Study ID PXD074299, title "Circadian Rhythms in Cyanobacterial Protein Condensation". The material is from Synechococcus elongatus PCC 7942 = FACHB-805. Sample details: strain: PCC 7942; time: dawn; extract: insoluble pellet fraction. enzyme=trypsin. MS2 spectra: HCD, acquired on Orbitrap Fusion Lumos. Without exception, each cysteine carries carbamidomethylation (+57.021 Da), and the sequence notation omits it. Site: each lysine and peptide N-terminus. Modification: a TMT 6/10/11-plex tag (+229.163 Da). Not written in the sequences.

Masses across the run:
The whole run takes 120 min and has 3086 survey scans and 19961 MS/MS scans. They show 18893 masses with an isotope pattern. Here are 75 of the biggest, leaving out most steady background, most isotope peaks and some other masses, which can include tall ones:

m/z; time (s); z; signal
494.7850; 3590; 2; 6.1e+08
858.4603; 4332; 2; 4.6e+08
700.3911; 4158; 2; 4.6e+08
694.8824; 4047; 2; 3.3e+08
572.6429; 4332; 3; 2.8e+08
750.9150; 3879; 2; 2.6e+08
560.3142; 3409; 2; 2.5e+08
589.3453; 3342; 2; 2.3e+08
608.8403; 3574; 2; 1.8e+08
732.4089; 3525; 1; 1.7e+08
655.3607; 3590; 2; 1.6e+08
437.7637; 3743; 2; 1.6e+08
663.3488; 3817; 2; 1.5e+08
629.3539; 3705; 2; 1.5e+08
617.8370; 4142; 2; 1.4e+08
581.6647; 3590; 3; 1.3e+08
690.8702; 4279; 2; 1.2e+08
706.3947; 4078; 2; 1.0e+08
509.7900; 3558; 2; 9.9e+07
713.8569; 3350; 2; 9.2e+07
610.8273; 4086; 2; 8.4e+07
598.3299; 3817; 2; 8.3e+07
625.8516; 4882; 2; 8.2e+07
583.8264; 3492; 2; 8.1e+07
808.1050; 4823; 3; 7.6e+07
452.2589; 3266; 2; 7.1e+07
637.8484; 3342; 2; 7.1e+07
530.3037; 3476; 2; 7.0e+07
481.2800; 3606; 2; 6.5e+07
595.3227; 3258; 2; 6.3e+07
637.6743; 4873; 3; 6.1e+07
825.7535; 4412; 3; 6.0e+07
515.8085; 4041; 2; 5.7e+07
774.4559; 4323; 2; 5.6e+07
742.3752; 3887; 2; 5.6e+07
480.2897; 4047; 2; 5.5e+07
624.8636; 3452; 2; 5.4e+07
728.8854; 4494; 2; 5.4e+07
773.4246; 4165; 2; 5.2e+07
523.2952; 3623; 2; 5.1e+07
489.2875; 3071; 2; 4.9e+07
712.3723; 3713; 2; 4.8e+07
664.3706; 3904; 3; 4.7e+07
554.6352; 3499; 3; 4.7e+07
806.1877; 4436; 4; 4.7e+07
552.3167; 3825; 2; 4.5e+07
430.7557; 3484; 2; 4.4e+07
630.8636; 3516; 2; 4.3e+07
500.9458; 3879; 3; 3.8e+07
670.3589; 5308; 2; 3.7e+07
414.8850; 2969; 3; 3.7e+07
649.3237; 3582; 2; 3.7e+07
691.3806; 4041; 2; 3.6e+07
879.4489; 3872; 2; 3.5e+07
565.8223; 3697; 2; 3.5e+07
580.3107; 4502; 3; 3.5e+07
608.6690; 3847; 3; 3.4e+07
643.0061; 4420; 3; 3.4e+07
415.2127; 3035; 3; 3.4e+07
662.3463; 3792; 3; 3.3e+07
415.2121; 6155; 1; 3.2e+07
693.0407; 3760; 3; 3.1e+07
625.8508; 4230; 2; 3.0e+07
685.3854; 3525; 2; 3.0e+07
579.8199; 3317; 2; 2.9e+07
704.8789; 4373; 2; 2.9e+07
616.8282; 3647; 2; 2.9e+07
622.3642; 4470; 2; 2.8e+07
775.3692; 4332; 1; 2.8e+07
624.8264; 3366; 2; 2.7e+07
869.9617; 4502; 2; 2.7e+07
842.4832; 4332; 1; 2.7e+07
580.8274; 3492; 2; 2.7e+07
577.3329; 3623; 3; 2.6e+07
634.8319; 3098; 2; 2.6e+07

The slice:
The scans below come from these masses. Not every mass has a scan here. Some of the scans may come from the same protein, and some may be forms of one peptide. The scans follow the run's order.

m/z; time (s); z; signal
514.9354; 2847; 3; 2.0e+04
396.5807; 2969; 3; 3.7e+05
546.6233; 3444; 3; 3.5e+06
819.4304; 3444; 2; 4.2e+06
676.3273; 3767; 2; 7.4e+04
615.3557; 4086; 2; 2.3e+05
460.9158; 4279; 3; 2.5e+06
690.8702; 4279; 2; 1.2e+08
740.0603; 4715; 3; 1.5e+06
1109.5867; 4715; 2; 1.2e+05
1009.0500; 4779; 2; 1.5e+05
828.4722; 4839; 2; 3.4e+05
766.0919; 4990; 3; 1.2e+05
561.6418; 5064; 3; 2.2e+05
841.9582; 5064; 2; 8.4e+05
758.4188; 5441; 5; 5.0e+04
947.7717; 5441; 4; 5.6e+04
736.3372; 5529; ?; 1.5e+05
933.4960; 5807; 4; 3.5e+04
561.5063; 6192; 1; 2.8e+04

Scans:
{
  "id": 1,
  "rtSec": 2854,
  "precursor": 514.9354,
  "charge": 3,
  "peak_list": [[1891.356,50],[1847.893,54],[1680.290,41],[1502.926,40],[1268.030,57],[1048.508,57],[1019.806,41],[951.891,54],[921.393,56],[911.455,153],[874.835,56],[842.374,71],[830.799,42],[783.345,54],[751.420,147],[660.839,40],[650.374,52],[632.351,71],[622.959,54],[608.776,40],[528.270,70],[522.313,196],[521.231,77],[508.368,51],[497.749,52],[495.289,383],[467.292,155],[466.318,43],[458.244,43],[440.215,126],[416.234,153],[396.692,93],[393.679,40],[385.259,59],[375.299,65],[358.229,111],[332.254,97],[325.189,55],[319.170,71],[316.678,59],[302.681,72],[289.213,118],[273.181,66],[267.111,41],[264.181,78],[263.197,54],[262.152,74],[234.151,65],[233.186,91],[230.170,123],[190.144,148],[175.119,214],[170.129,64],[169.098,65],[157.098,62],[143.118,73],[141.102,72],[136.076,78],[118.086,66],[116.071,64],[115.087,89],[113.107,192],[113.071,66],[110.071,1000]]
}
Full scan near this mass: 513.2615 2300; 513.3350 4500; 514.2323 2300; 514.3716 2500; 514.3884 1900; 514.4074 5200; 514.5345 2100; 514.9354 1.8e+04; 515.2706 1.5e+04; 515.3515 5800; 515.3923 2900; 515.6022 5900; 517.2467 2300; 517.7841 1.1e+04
ID: AGHHCTQPLHR
Confidence: confident, 99%
Fragment assignments:
m/z 110.071: imm H
m/z 495.289: b3
m/z 175.119: y1
m/z 522.313: y4
m/z 467.292: a3
m/z 911.455: y7
m/z 751.420: y6
m/z 230.170: intact tag
m/z 358.229: b2
m/z 396.692: b5(2+)
m/z 632.351: b4
m/z 316.678: b4(2+)
m/z 1048.508: y8
m/z 650.374: y5

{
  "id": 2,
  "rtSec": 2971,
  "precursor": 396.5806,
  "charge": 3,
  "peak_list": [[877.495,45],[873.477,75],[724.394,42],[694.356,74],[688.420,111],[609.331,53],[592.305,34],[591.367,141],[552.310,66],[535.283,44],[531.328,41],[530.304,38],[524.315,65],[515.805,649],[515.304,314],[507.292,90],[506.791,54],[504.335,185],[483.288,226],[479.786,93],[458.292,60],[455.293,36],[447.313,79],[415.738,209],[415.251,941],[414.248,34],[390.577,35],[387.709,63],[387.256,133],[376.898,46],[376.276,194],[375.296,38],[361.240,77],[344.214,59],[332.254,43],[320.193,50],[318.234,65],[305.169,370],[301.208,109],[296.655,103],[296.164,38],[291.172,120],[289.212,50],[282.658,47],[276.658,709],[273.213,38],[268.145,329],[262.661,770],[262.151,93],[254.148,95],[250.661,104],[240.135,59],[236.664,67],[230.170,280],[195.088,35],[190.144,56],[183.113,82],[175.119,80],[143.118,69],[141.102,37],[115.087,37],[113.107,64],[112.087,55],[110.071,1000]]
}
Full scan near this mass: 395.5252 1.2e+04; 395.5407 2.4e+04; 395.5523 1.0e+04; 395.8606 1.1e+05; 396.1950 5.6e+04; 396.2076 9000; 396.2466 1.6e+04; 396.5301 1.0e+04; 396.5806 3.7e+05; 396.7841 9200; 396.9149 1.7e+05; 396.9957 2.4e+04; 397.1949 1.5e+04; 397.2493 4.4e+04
ID: NRPSGAK
Confidence: fairly confident, 90%
Fragment assignments:
m/z 230.170: intact tag
m/z 483.288: b2-NH3
m/z 376.276: y1
m/z 504.335: y3
m/z 591.367: y4
m/z 688.420: y5
m/z 250.661: b2(2+)
m/z 447.313: y2
m/z 344.214: b1
m/z 112.087: imm R-NH3
m/z 724.394: b5-NH3
m/z 390.577: precursor-H2O(3+)
m/z 414.248: y6-NH3(2+)

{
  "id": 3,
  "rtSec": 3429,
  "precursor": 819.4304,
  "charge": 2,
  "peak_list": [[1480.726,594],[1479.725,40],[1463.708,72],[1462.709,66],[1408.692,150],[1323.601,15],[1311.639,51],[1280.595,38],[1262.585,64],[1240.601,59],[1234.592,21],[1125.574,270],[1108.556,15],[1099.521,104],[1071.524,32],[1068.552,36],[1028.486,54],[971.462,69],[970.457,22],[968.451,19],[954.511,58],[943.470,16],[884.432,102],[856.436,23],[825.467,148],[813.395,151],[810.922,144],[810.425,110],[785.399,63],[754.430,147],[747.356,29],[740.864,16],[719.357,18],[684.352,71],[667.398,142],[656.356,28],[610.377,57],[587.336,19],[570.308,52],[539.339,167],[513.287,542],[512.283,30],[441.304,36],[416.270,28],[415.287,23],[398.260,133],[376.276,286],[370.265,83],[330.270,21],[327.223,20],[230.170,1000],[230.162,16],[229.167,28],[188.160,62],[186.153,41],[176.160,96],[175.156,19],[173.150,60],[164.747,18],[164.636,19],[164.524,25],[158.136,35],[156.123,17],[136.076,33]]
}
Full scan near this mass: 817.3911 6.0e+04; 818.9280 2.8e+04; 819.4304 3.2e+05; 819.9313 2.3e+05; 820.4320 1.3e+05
ID: PADGNEASGAYK
Confidence: confident, 99%
Fragment assignments:
m/z 230.170: intact tag
m/z 513.287: b3
m/z 376.276: y1
m/z 1125.574: y9
m/z 539.339: y2
m/z 813.395: b6
m/z 825.467: y6
m/z 754.430: y5
m/z 810.922: precursor-NH3(2+)
m/z 667.398: y4
m/z 398.260: b2
m/z 810.425: precursor-H2O(2+)
m/z 1099.521: b10
m/z 884.432: b7
m/z 370.265: a2
m/z 684.352: b5
m/z 971.462: b8
m/z 1262.585: b11
m/z 785.399: a6
m/z 1240.601: y10
m/z 954.511: y7
m/z 610.377: y3
m/z 1028.486: b9
m/z 570.308: b4
m/z 1311.639: y11
m/z 1068.552: y8
m/z 136.076: imm Y
m/z 1071.524: a10
m/z 656.356: a5
m/z 856.436: a7
m/z 1234.592: a11
m/z 327.223: b1
m/z 943.470: a8
m/z 1108.556: y9-NH3

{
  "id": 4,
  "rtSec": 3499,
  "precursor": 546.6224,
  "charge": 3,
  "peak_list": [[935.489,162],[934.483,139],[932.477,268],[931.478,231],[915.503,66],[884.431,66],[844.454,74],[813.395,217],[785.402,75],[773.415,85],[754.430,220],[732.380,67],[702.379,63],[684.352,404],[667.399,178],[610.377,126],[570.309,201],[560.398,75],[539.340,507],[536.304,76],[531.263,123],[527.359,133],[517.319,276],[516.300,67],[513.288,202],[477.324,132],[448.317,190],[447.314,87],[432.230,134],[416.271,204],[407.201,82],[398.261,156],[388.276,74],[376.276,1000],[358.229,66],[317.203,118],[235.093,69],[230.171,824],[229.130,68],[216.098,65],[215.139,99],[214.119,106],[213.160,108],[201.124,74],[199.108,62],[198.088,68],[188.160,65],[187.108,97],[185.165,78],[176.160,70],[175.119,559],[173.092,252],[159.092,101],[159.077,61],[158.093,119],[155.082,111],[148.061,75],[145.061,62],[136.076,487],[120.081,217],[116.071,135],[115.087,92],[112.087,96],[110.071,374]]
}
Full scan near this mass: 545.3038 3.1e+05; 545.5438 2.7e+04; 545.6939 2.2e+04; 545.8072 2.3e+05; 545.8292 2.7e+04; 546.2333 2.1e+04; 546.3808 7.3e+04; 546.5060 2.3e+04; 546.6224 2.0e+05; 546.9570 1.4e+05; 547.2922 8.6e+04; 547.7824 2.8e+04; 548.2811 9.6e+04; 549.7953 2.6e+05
Same neutral mass as scan 3, in a different charge state. Recurring here: that scan's b5, b6, b7, y1, y2, y3, y4 and y5.
ID: PADGNEASGAYK
Confidence: confident, 99%
Fragment assignments:
m/z 376.276: y1
m/z 230.171: intact tag
m/z 539.340: y2
m/z 136.076: imm Y
m/z 684.352: b5
m/z 754.430: y5
m/z 813.395: b6
m/z 513.288: b3
m/z 570.309: b4
m/z 667.399: y4
m/z 398.261: b2
m/z 610.377: y3
m/z 785.402: a6
m/z 198.088: internal ASG-H2O
m/z 884.431: b7
m/z 216.098: internal ASG

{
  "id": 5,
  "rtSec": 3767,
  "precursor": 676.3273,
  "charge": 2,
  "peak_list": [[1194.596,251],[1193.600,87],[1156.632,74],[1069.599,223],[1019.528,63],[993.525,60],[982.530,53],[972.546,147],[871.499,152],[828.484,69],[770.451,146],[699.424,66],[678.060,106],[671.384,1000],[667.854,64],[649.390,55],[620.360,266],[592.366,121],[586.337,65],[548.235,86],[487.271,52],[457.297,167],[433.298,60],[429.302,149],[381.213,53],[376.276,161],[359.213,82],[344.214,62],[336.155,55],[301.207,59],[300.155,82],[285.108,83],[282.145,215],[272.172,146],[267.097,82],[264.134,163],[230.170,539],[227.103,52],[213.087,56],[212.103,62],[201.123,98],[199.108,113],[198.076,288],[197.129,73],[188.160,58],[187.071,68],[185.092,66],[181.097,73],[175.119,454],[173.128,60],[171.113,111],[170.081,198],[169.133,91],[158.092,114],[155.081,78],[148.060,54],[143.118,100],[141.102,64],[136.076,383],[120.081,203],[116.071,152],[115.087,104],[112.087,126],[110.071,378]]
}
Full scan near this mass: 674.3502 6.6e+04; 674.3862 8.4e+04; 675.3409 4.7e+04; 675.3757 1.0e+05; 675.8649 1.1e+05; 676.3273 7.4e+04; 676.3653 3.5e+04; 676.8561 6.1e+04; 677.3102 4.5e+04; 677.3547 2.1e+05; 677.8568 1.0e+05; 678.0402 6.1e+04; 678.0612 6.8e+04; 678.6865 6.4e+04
ID: none found

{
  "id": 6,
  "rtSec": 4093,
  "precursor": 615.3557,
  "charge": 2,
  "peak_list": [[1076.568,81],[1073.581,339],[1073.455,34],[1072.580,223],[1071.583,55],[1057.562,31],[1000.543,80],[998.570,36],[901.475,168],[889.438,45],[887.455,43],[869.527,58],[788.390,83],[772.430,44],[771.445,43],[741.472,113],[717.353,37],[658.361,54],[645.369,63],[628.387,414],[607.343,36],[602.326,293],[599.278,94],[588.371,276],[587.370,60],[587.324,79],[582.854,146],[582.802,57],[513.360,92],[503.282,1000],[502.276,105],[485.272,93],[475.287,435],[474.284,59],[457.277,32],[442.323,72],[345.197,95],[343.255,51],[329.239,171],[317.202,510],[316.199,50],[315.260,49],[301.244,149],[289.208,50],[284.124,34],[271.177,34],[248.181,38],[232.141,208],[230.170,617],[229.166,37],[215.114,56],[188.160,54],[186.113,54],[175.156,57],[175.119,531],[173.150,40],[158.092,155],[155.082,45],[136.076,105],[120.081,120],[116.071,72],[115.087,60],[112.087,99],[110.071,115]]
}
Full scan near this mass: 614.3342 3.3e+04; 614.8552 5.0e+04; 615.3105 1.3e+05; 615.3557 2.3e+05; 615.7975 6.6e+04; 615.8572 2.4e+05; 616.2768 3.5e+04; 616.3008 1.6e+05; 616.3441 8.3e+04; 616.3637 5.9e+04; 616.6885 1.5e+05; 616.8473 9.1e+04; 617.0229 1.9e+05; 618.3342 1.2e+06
ID: VLADIQQ[Deamidated]GR
Confidence: fairly confident, 95%
Fragment assignments:
m/z 230.170: intact tag
m/z 175.119: y1
m/z 628.387: b4
m/z 602.326: y5
m/z 232.141: y2
m/z 329.239: b1
m/z 901.475: y8
m/z 158.092: y1-NH3
m/z 301.244: a1
m/z 741.472: b5
m/z 112.087: imm R-NH3
m/z 513.360: b3
m/z 788.390: y7
m/z 442.323: b2
m/z 869.527: b6
m/z 215.114: y2-NH3
m/z 717.353: y6
m/z 998.570: b7

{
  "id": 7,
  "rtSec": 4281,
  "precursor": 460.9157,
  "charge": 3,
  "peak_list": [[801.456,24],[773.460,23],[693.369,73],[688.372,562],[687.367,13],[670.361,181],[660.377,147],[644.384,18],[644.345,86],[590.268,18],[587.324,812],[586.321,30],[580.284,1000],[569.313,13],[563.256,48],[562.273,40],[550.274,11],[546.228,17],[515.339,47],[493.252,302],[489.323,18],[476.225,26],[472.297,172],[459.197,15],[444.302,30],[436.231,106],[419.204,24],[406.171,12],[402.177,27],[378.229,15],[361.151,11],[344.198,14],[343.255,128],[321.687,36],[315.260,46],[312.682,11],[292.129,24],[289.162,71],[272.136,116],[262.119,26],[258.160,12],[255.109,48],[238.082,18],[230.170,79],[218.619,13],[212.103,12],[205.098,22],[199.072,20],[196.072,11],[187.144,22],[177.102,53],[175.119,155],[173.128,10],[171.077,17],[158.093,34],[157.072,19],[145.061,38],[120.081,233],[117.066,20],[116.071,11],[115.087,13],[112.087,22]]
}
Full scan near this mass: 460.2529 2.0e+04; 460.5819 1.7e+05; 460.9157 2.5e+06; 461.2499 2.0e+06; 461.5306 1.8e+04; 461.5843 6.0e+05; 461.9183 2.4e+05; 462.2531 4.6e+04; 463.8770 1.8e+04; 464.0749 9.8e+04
ID: LEDTISGFNR
Confidence: confident, 99%
Fragment assignments:
m/z 580.284: y5
m/z 587.324: b3
m/z 688.372: b4
m/z 493.252: y4
m/z 120.081: imm F
m/z 670.361: b4-H2O
m/z 472.297: b2
m/z 175.119: y1
m/z 660.377: a4
m/z 343.255: b1
m/z 272.136: y2-NH3
m/z 436.231: y3
m/z 230.170: intact tag
m/z 693.369: y6
m/z 289.162: y2
m/z 177.102: internal GF-CO
m/z 563.256: y5-NH3
m/z 315.260: a1
m/z 562.273: y5-H2O
m/z 145.061: internal SG
m/z 158.093: y1-NH3
m/z 444.302: a2
m/z 262.119: internal FN
m/z 476.225: y4-NH3
m/z 801.456: b5
m/z 419.204: y3-NH3
m/z 292.129: internal SGF
m/z 773.460: a5
m/z 112.087: imm R-NH3
m/z 205.098: internal GF
m/z 117.066: internal SG-CO
m/z 569.313: b3-H2O
m/z 218.619: y3(2+)
m/z 406.171: internal SGFN

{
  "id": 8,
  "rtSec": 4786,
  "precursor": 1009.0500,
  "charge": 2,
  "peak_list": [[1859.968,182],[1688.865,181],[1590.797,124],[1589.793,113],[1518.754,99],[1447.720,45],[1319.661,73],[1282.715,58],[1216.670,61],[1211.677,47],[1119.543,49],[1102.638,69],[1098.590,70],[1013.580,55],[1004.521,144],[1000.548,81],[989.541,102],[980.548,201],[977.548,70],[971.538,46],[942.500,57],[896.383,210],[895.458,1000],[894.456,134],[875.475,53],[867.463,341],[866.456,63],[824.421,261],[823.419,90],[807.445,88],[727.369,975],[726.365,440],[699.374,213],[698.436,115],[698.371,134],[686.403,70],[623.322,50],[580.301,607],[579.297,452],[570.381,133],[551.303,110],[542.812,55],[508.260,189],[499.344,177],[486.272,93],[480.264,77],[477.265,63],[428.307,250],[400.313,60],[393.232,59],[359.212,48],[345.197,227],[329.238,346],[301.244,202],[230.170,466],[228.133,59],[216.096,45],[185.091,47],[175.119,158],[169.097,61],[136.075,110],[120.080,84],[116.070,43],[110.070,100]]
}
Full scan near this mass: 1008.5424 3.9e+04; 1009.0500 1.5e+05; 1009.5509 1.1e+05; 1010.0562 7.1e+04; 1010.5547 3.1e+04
ID: VVAAQSLDELCINSIR
Confidence: confident, 99%
Fragment assignments:
m/z 230.170: intact tag
m/z 329.238: b1
m/z 428.307: b2
m/z 301.244: a1
m/z 1688.865: y15
m/z 499.344: b3
m/z 175.119: y1
m/z 1004.521: y8
m/z 570.381: b4
m/z 1590.797: y14+i
m/z 698.436: b5
m/z 1589.793: y14
m/z 1518.754: y13
m/z 1319.661: y11
m/z 400.313: a2
m/z 1013.580: b8
m/z 875.475: y7
m/z 1119.543: y9
m/z 1447.720: y12

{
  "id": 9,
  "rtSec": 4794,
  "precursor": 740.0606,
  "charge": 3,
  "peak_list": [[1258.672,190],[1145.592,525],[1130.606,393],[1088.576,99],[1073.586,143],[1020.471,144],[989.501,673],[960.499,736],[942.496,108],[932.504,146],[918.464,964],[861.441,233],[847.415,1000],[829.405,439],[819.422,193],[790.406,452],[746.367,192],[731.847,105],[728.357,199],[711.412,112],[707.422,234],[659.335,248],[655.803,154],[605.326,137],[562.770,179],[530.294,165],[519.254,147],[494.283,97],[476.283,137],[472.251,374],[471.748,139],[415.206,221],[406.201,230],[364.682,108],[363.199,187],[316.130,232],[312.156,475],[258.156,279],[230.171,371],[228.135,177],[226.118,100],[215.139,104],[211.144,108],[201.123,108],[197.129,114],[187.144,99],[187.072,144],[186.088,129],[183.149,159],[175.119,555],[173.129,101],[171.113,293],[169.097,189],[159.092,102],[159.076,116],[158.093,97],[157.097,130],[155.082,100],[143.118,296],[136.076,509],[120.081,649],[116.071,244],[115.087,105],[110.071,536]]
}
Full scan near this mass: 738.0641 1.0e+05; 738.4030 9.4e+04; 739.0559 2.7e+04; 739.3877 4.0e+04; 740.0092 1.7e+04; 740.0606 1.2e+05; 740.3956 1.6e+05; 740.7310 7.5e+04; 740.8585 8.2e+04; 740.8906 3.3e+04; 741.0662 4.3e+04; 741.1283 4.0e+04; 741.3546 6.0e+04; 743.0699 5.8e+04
ID: GWGESTIIGVAGAGQEISTR
Confidence: confident, 99%
Fragment assignments:
m/z 847.415: b6
m/z 918.464: y9
m/z 960.499: b7
m/z 989.501: y10
m/z 175.119: y1
m/z 1145.592: y12
m/z 790.406: y7
m/z 829.405: b6-H2O
m/z 1130.606: b9
m/z 230.171: intact tag
m/z 143.118: internal IG-CO
m/z 171.113: internal IG
m/z 258.156: y2-H2O
m/z 659.335: b4
m/z 861.441: y8
m/z 728.357: b5-H2O
m/z 819.422: a6
m/z 746.367: b5
m/z 1258.672: y13
m/z 363.199: y3
m/z 228.135: internal GVA
m/z 530.294: b3
m/z 932.504: a7
m/z 187.072: internal GE
m/z 1073.586: b8
m/z 605.326: y5
m/z 476.283: y4
m/z 157.097: internal GV
m/z 186.088: internal GQ
m/z 159.076: internal GE-CO
m/z 197.129: internal TI-H2O
m/z 942.496: b7-H2O
m/z 201.123: internal IS
m/z 215.139: internal TI
m/z 159.092: imm W
m/z 173.129: internal IS-CO
m/z 187.144: internal TI-CO
m/z 1088.576: y11
m/z 158.093: y1-NH3

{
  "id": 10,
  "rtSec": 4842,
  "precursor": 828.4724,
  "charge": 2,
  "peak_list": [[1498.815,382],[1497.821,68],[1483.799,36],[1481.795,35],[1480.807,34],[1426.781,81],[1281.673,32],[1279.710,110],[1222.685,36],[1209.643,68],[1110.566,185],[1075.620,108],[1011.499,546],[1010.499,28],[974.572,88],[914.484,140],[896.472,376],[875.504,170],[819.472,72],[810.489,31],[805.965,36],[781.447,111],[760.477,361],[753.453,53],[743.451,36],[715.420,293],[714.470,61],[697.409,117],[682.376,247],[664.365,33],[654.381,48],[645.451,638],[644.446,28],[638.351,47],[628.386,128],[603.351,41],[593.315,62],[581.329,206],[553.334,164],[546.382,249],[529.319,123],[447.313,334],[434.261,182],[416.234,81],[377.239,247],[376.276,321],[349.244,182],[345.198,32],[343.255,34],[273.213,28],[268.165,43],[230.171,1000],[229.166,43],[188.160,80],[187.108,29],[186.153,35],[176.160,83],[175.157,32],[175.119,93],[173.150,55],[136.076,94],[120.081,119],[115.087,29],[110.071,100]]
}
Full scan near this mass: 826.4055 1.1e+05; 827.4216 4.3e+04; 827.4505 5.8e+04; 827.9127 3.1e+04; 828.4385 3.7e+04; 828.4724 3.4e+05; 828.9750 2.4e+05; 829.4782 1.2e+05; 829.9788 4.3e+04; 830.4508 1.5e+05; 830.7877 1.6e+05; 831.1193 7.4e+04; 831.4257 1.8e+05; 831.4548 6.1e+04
ID: FGFTVDN[Deamidated]VVAK
Confidence: confident, 99%
Fragment assignments:
m/z 230.171: intact tag
m/z 645.451: y4
m/z 1011.499: b7
m/z 896.472: b6
m/z 760.477: y5
m/z 447.313: y2
m/z 376.276: y1
m/z 546.382: y3
m/z 682.376: b4
m/z 377.239: b1
m/z 581.329: b3
m/z 1110.566: b8
m/z 349.244: a1
m/z 434.261: b2
m/z 875.504: y6
m/z 553.334: a3
m/z 120.081: imm F
m/z 781.447: b5
m/z 1279.710: y10
m/z 1075.620: y8
m/z 974.572: y7
m/z 819.472: precursor-H2O(2+)
m/z 1209.643: b9
m/z 753.453: a5
m/z 654.381: a4
m/z 743.451: y5-NH3
m/z 1222.685: y9
m/z 664.365: b4-H2O

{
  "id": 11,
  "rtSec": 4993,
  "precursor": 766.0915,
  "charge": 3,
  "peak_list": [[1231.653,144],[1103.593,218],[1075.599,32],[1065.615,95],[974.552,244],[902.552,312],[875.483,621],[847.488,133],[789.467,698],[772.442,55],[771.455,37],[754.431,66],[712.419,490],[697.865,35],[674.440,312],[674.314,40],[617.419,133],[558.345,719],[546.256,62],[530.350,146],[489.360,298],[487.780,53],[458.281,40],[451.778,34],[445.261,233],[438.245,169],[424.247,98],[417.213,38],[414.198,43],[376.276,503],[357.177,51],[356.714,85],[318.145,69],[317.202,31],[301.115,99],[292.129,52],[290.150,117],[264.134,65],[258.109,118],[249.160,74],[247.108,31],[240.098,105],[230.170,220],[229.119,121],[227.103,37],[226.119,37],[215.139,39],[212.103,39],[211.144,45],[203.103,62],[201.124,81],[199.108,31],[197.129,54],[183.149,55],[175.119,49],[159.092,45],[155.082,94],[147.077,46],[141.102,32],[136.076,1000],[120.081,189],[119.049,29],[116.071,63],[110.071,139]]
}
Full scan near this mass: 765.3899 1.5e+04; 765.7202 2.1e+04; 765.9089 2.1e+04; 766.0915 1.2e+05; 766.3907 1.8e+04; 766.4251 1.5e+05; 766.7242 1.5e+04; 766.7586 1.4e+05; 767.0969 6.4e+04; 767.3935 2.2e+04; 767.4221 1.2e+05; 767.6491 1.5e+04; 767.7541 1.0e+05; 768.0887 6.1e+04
ID: SQLPGYVEQYLN[Deamidated]GQIK
Confidence: confident, 99%
Fragment assignments:
m/z 136.076: imm Y
m/z 558.345: b3
m/z 789.467: y5
m/z 875.483: b6
m/z 376.276: y1
m/z 712.419: b5
m/z 674.440: y4
m/z 902.552: y6
m/z 489.360: y2
m/z 974.552: b7
m/z 445.261: b2
m/z 230.170: intact tag
m/z 1103.593: b8
m/z 530.350: a3
m/z 1231.653: b9
m/z 617.419: y3
m/z 847.488: a6
m/z 229.119: internal VE
m/z 258.109: internal EQ
m/z 240.098: internal EQ-H2O
m/z 301.115: internal N[Deamidated]GQ
m/z 1065.615: y7
m/z 155.082: internal PG
m/z 201.124: internal VE-CO
m/z 318.145: internal PGY
m/z 264.134: internal QY-CO
m/z 546.256: internal PGYVE
m/z 772.442: y5-NH3
m/z 183.149: internal LP-CO
m/z 292.129: internal QY
m/z 357.177: internal VEQ
m/z 211.144: internal LP
m/z 414.198: internal LN[Deamidated]GQ
m/z 674.314: internal PGYVEQ
m/z 417.213: internal PGYV
m/z 451.778: y6(2+)
m/z 1075.599: a8
m/z 317.202: b1

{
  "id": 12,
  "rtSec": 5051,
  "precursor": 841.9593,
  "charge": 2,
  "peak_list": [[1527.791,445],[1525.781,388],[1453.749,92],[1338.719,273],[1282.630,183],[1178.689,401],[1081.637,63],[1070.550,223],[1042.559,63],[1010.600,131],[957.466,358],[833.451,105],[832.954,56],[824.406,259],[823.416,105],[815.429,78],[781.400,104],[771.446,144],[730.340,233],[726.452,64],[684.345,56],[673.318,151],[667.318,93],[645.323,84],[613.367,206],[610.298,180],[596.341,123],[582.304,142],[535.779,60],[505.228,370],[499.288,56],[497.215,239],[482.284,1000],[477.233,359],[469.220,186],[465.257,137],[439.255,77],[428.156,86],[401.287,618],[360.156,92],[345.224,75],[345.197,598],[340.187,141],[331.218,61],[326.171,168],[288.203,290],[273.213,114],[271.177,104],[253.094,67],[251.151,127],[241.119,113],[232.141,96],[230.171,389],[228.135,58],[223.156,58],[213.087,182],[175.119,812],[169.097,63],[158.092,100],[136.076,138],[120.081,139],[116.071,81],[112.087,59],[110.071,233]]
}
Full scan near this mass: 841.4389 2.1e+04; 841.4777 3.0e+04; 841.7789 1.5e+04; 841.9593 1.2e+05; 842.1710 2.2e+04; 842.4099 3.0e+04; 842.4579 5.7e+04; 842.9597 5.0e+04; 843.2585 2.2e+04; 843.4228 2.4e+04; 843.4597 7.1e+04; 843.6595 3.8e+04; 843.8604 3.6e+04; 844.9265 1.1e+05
ID: DCPAGLNLPDLLR
Confidence: confident, 99%
Fragment assignments:
m/z 175.119: y1
m/z 401.287: y3
m/z 345.197: b1
m/z 1178.689: y11
m/z 230.171: intact tag
m/z 505.228: b2
m/z 477.233: a2
m/z 957.466: b7
m/z 288.203: y2
m/z 1338.719: y12
m/z 730.340: b5
m/z 1070.550: b8
m/z 613.367: y5
m/z 1282.630: b10
m/z 213.087: internal PD
m/z 326.171: internal LPD
m/z 673.318: b4
m/z 1010.600: y9
m/z 596.341: y5-NH3
m/z 833.451: precursor-NH3(2+)
m/z 271.177: y2-NH3
m/z 158.092: y1-NH3
m/z 645.323: a4
m/z 439.255: internal LPDL
m/z 726.452: y6
m/z 1081.637: y10
m/z 1042.559: a8
m/z 169.097: internal PA
m/z 112.087: imm R-NH3
m/z 228.135: internal LN
m/z 832.954: precursor-H2O(2+)
m/z 499.288: y4-NH3

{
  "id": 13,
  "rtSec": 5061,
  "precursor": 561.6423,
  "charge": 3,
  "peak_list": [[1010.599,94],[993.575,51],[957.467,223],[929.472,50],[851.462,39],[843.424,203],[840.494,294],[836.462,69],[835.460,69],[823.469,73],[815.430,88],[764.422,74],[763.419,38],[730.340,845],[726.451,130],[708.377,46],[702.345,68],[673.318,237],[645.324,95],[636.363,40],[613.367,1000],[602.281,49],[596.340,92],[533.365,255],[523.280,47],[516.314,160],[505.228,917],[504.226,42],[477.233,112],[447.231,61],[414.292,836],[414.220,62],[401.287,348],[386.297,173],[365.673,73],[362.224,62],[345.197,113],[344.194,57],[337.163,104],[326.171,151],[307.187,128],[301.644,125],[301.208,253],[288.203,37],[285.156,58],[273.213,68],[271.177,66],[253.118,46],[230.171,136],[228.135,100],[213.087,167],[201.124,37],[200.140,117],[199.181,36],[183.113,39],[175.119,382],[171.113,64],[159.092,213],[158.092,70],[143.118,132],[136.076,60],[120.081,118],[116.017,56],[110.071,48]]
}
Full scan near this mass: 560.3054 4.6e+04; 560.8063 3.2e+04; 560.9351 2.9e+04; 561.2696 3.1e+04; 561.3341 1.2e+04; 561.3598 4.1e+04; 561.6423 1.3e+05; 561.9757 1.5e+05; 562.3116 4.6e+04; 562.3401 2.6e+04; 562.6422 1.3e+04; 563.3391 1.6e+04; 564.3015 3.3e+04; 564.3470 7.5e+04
The same neutral mass as scan 12, in a different charge state and at about the same time. Shared peaks include that scan's b5, b7, y1, y2, y3, y5, y6 and y9.
ID: DCPAGLNLPDLLR
Confidence: confident, 99%
Fragment assignments:
m/z 613.367: y5
m/z 505.228: b2
m/z 730.340: b5
m/z 175.119: y1
m/z 401.287: y3
m/z 840.494: y7
m/z 673.318: b4
m/z 957.467: b7
m/z 843.424: b6
m/z 213.087: internal PD
m/z 516.314: y4
m/z 326.171: internal LPD
m/z 230.171: intact tag
m/z 143.118: internal GL-CO
m/z 726.451: y6
m/z 307.187: y5(2+)
m/z 200.140: internal LN-CO
m/z 345.197: b1
m/z 477.233: a2
m/z 228.135: internal LN
m/z 645.324: a4
m/z 1010.599: y9
m/z 596.340: y5-NH3
m/z 815.430: a6
m/z 823.469: y7-NH3
m/z 158.092: y1-NH3
m/z 702.345: a5
m/z 271.177: y2-NH3
m/z 171.113: internal GL
m/z 285.156: internal GLN
m/z 993.575: y9-NH3
m/z 929.472: a7
m/z 602.281: b3
m/z 288.203: y2

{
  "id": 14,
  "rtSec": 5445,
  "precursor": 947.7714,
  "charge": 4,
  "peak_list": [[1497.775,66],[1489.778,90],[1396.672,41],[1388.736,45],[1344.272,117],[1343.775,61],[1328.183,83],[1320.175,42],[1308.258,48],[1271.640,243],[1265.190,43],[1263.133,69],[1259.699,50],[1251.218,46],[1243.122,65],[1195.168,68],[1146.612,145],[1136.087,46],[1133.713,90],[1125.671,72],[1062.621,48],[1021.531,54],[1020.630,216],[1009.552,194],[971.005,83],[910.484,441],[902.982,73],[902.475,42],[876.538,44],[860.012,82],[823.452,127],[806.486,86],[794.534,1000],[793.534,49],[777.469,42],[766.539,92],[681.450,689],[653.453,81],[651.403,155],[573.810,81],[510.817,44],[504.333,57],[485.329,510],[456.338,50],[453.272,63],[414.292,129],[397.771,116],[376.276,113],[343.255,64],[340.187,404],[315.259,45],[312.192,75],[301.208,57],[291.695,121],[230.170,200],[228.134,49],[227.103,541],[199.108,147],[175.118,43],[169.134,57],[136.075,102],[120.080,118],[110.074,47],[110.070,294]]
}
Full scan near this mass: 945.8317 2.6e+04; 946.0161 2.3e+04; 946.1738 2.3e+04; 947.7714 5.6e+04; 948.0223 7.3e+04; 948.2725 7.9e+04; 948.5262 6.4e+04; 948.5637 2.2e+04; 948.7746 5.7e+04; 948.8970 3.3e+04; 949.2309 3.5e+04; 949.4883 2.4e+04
ID: ALAPVLPELIGGSADLTHSNLTELHVSGDFQK
Confidence: confident, 99%
Fragment assignments:
m/z 794.534: b6
m/z 681.450: b5
m/z 227.103: internal PE
m/z 485.329: b3
m/z 910.484: y6
m/z 340.187: internal LPE
m/z 110.070: imm H
m/z 1271.640: y22(2+)
m/z 1020.630: b8
m/z 230.170: intact tag
m/z 1009.552: y7
m/z 651.403: y3
m/z 199.108: internal PE-CO
m/z 1146.612: y8
m/z 414.292: b2
m/z 823.452: y5
m/z 120.080: imm F
m/z 376.276: y1
m/z 766.539: a6
m/z 1489.778: y11
m/z 1133.713: b9
m/z 1328.183: y23(2+)
m/z 971.005: y15(2+)
m/z 653.453: a5
m/z 573.810: y8(2+)
m/z 902.982: y14(2+)+i
m/z 1263.133: y22-NH3(2+)
m/z 1497.775: y26(2+)
m/z 1243.122: y21(2+)
m/z 453.272: internal LPEL
m/z 301.208: b1
m/z 504.333: y2
m/z 1021.531: y16(2+)
m/z 1259.699: y9
m/z 228.134: internal NL
m/z 1388.736: y10
m/z 1265.190: b23(2+)
m/z 902.475: y14(2+)

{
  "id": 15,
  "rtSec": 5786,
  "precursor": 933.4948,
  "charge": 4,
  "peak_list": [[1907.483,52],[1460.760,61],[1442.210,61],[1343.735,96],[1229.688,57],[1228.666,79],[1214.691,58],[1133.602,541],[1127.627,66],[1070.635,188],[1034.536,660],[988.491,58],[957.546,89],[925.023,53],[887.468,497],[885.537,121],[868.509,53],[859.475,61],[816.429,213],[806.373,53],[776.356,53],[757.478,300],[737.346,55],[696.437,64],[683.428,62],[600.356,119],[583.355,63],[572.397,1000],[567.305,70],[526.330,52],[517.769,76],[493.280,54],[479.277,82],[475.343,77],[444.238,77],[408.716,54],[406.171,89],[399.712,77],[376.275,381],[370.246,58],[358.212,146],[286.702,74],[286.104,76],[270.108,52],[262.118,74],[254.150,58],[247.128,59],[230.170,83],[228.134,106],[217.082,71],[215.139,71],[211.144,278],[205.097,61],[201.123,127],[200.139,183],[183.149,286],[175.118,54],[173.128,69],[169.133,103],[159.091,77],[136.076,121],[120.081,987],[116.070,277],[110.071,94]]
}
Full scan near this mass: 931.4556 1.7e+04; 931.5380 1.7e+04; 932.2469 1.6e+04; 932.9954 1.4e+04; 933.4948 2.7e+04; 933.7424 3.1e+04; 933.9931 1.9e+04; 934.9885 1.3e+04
ID: QLESEAFVPIFYSESLSITMTNQQGQPVK isolated at M+1
Confidence: confident, 99%
Fragment assignments:
m/z 572.397: y3
m/z 120.081: imm F
m/z 1034.536: b7
m/z 1133.602: b8
m/z 887.468: b6
m/z 376.275: y1
m/z 757.478: y5
m/z 183.149: internal PI-CO
m/z 211.144: internal PI
m/z 816.429: b5
m/z 358.212: internal PIF
m/z 201.123: internal SL
m/z 136.076: imm Y
m/z 885.537: y6
m/z 600.356: b3
m/z 1343.735: b10
m/z 230.170: intact tag
m/z 475.343: y2
m/z 286.702: y3(2+)
m/z 217.082: internal ES
m/z 215.139: internal IT
m/z 173.128: internal SL-CO
m/z 1127.627: y8
m/z 683.428: y4-NH3
m/z 859.475: a6
m/z 1460.760: y11
m/z 737.346: internal PIFYSE
m/z 868.509: y6-NH3

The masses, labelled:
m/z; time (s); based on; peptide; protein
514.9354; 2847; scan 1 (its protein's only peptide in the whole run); AGHHCTQPLHR; cysteine desulfurase (Q31MF1) (rests on one peptide)
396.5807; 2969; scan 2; NRPSGAK; rplA
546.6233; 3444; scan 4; PADGNEASGAYK; Transketolase (Q31QU9)
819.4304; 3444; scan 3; PADGNEASGAYK; Transketolase (Q31QU9)
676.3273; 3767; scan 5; unknown; -
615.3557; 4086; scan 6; VLADIQQ[Deamidated]GR; ilvC
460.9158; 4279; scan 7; LEDTISGFNR; atpD
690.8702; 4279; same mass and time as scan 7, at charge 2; LEDTISGFNR; atpD
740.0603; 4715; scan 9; GWGESTIIGVAGAGQEISTR; S-(hydroxymethyl)glutathione dehydrogenase (Q31R28)
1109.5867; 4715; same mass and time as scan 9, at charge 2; GWGESTIIGVAGAGQEISTR; S-(hydroxymethyl)glutathione dehydrogenase (Q31R28)
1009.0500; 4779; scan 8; VVAAQSLDELCINSIR; Transketolase (Q31QU9)
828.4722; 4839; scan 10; FGFTVDN[Deamidated]VVAK; Transketolase (Q31QU9)
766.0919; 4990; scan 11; SQLPGYVEQYLN[Deamidated]GQIK; S-(hydroxymethyl)glutathione dehydrogenase (Q31R28)
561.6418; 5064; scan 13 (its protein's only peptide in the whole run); DCPAGLNLPDLLR; Thiamine biosynthesis protein ThiS (Q31PD1) (rests on one peptide)
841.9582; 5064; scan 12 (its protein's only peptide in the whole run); DCPAGLNLPDLLR; Thiamine biosynthesis protein ThiS (Q31PD1) (rests on one peptide)
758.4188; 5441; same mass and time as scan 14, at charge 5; ALAPVLPELIGGSADLTHSNLTELHVSGDFQK; Transketolase (Q31QU9)
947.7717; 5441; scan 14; ALAPVLPELIGGSADLTHSNLTELHVSGDFQK; Transketolase (Q31QU9)
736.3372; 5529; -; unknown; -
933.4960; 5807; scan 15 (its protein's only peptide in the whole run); QLESEAFVPIFYSESLSITMTNQQGQPVK isolated at M+1; Tic22-like (Q31M27) (rests on one peptide)
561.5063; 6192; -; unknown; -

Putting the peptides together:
- Scans 3, 4, 8, 10 and 14: 4 peptides of Transketolase (Synpcc7942_0538, Q31QU9). These scans cover residues 2-17, 371-402, 499-510 and 652-662 of its 668 residues.
- Scans 9 and 11: 2 peptides of S-(hydroxymethyl)glutathione dehydrogenase (Synpcc7942_0459, Q31R28). These scans cover residues 280-299 and 321-336 of its 369 residues.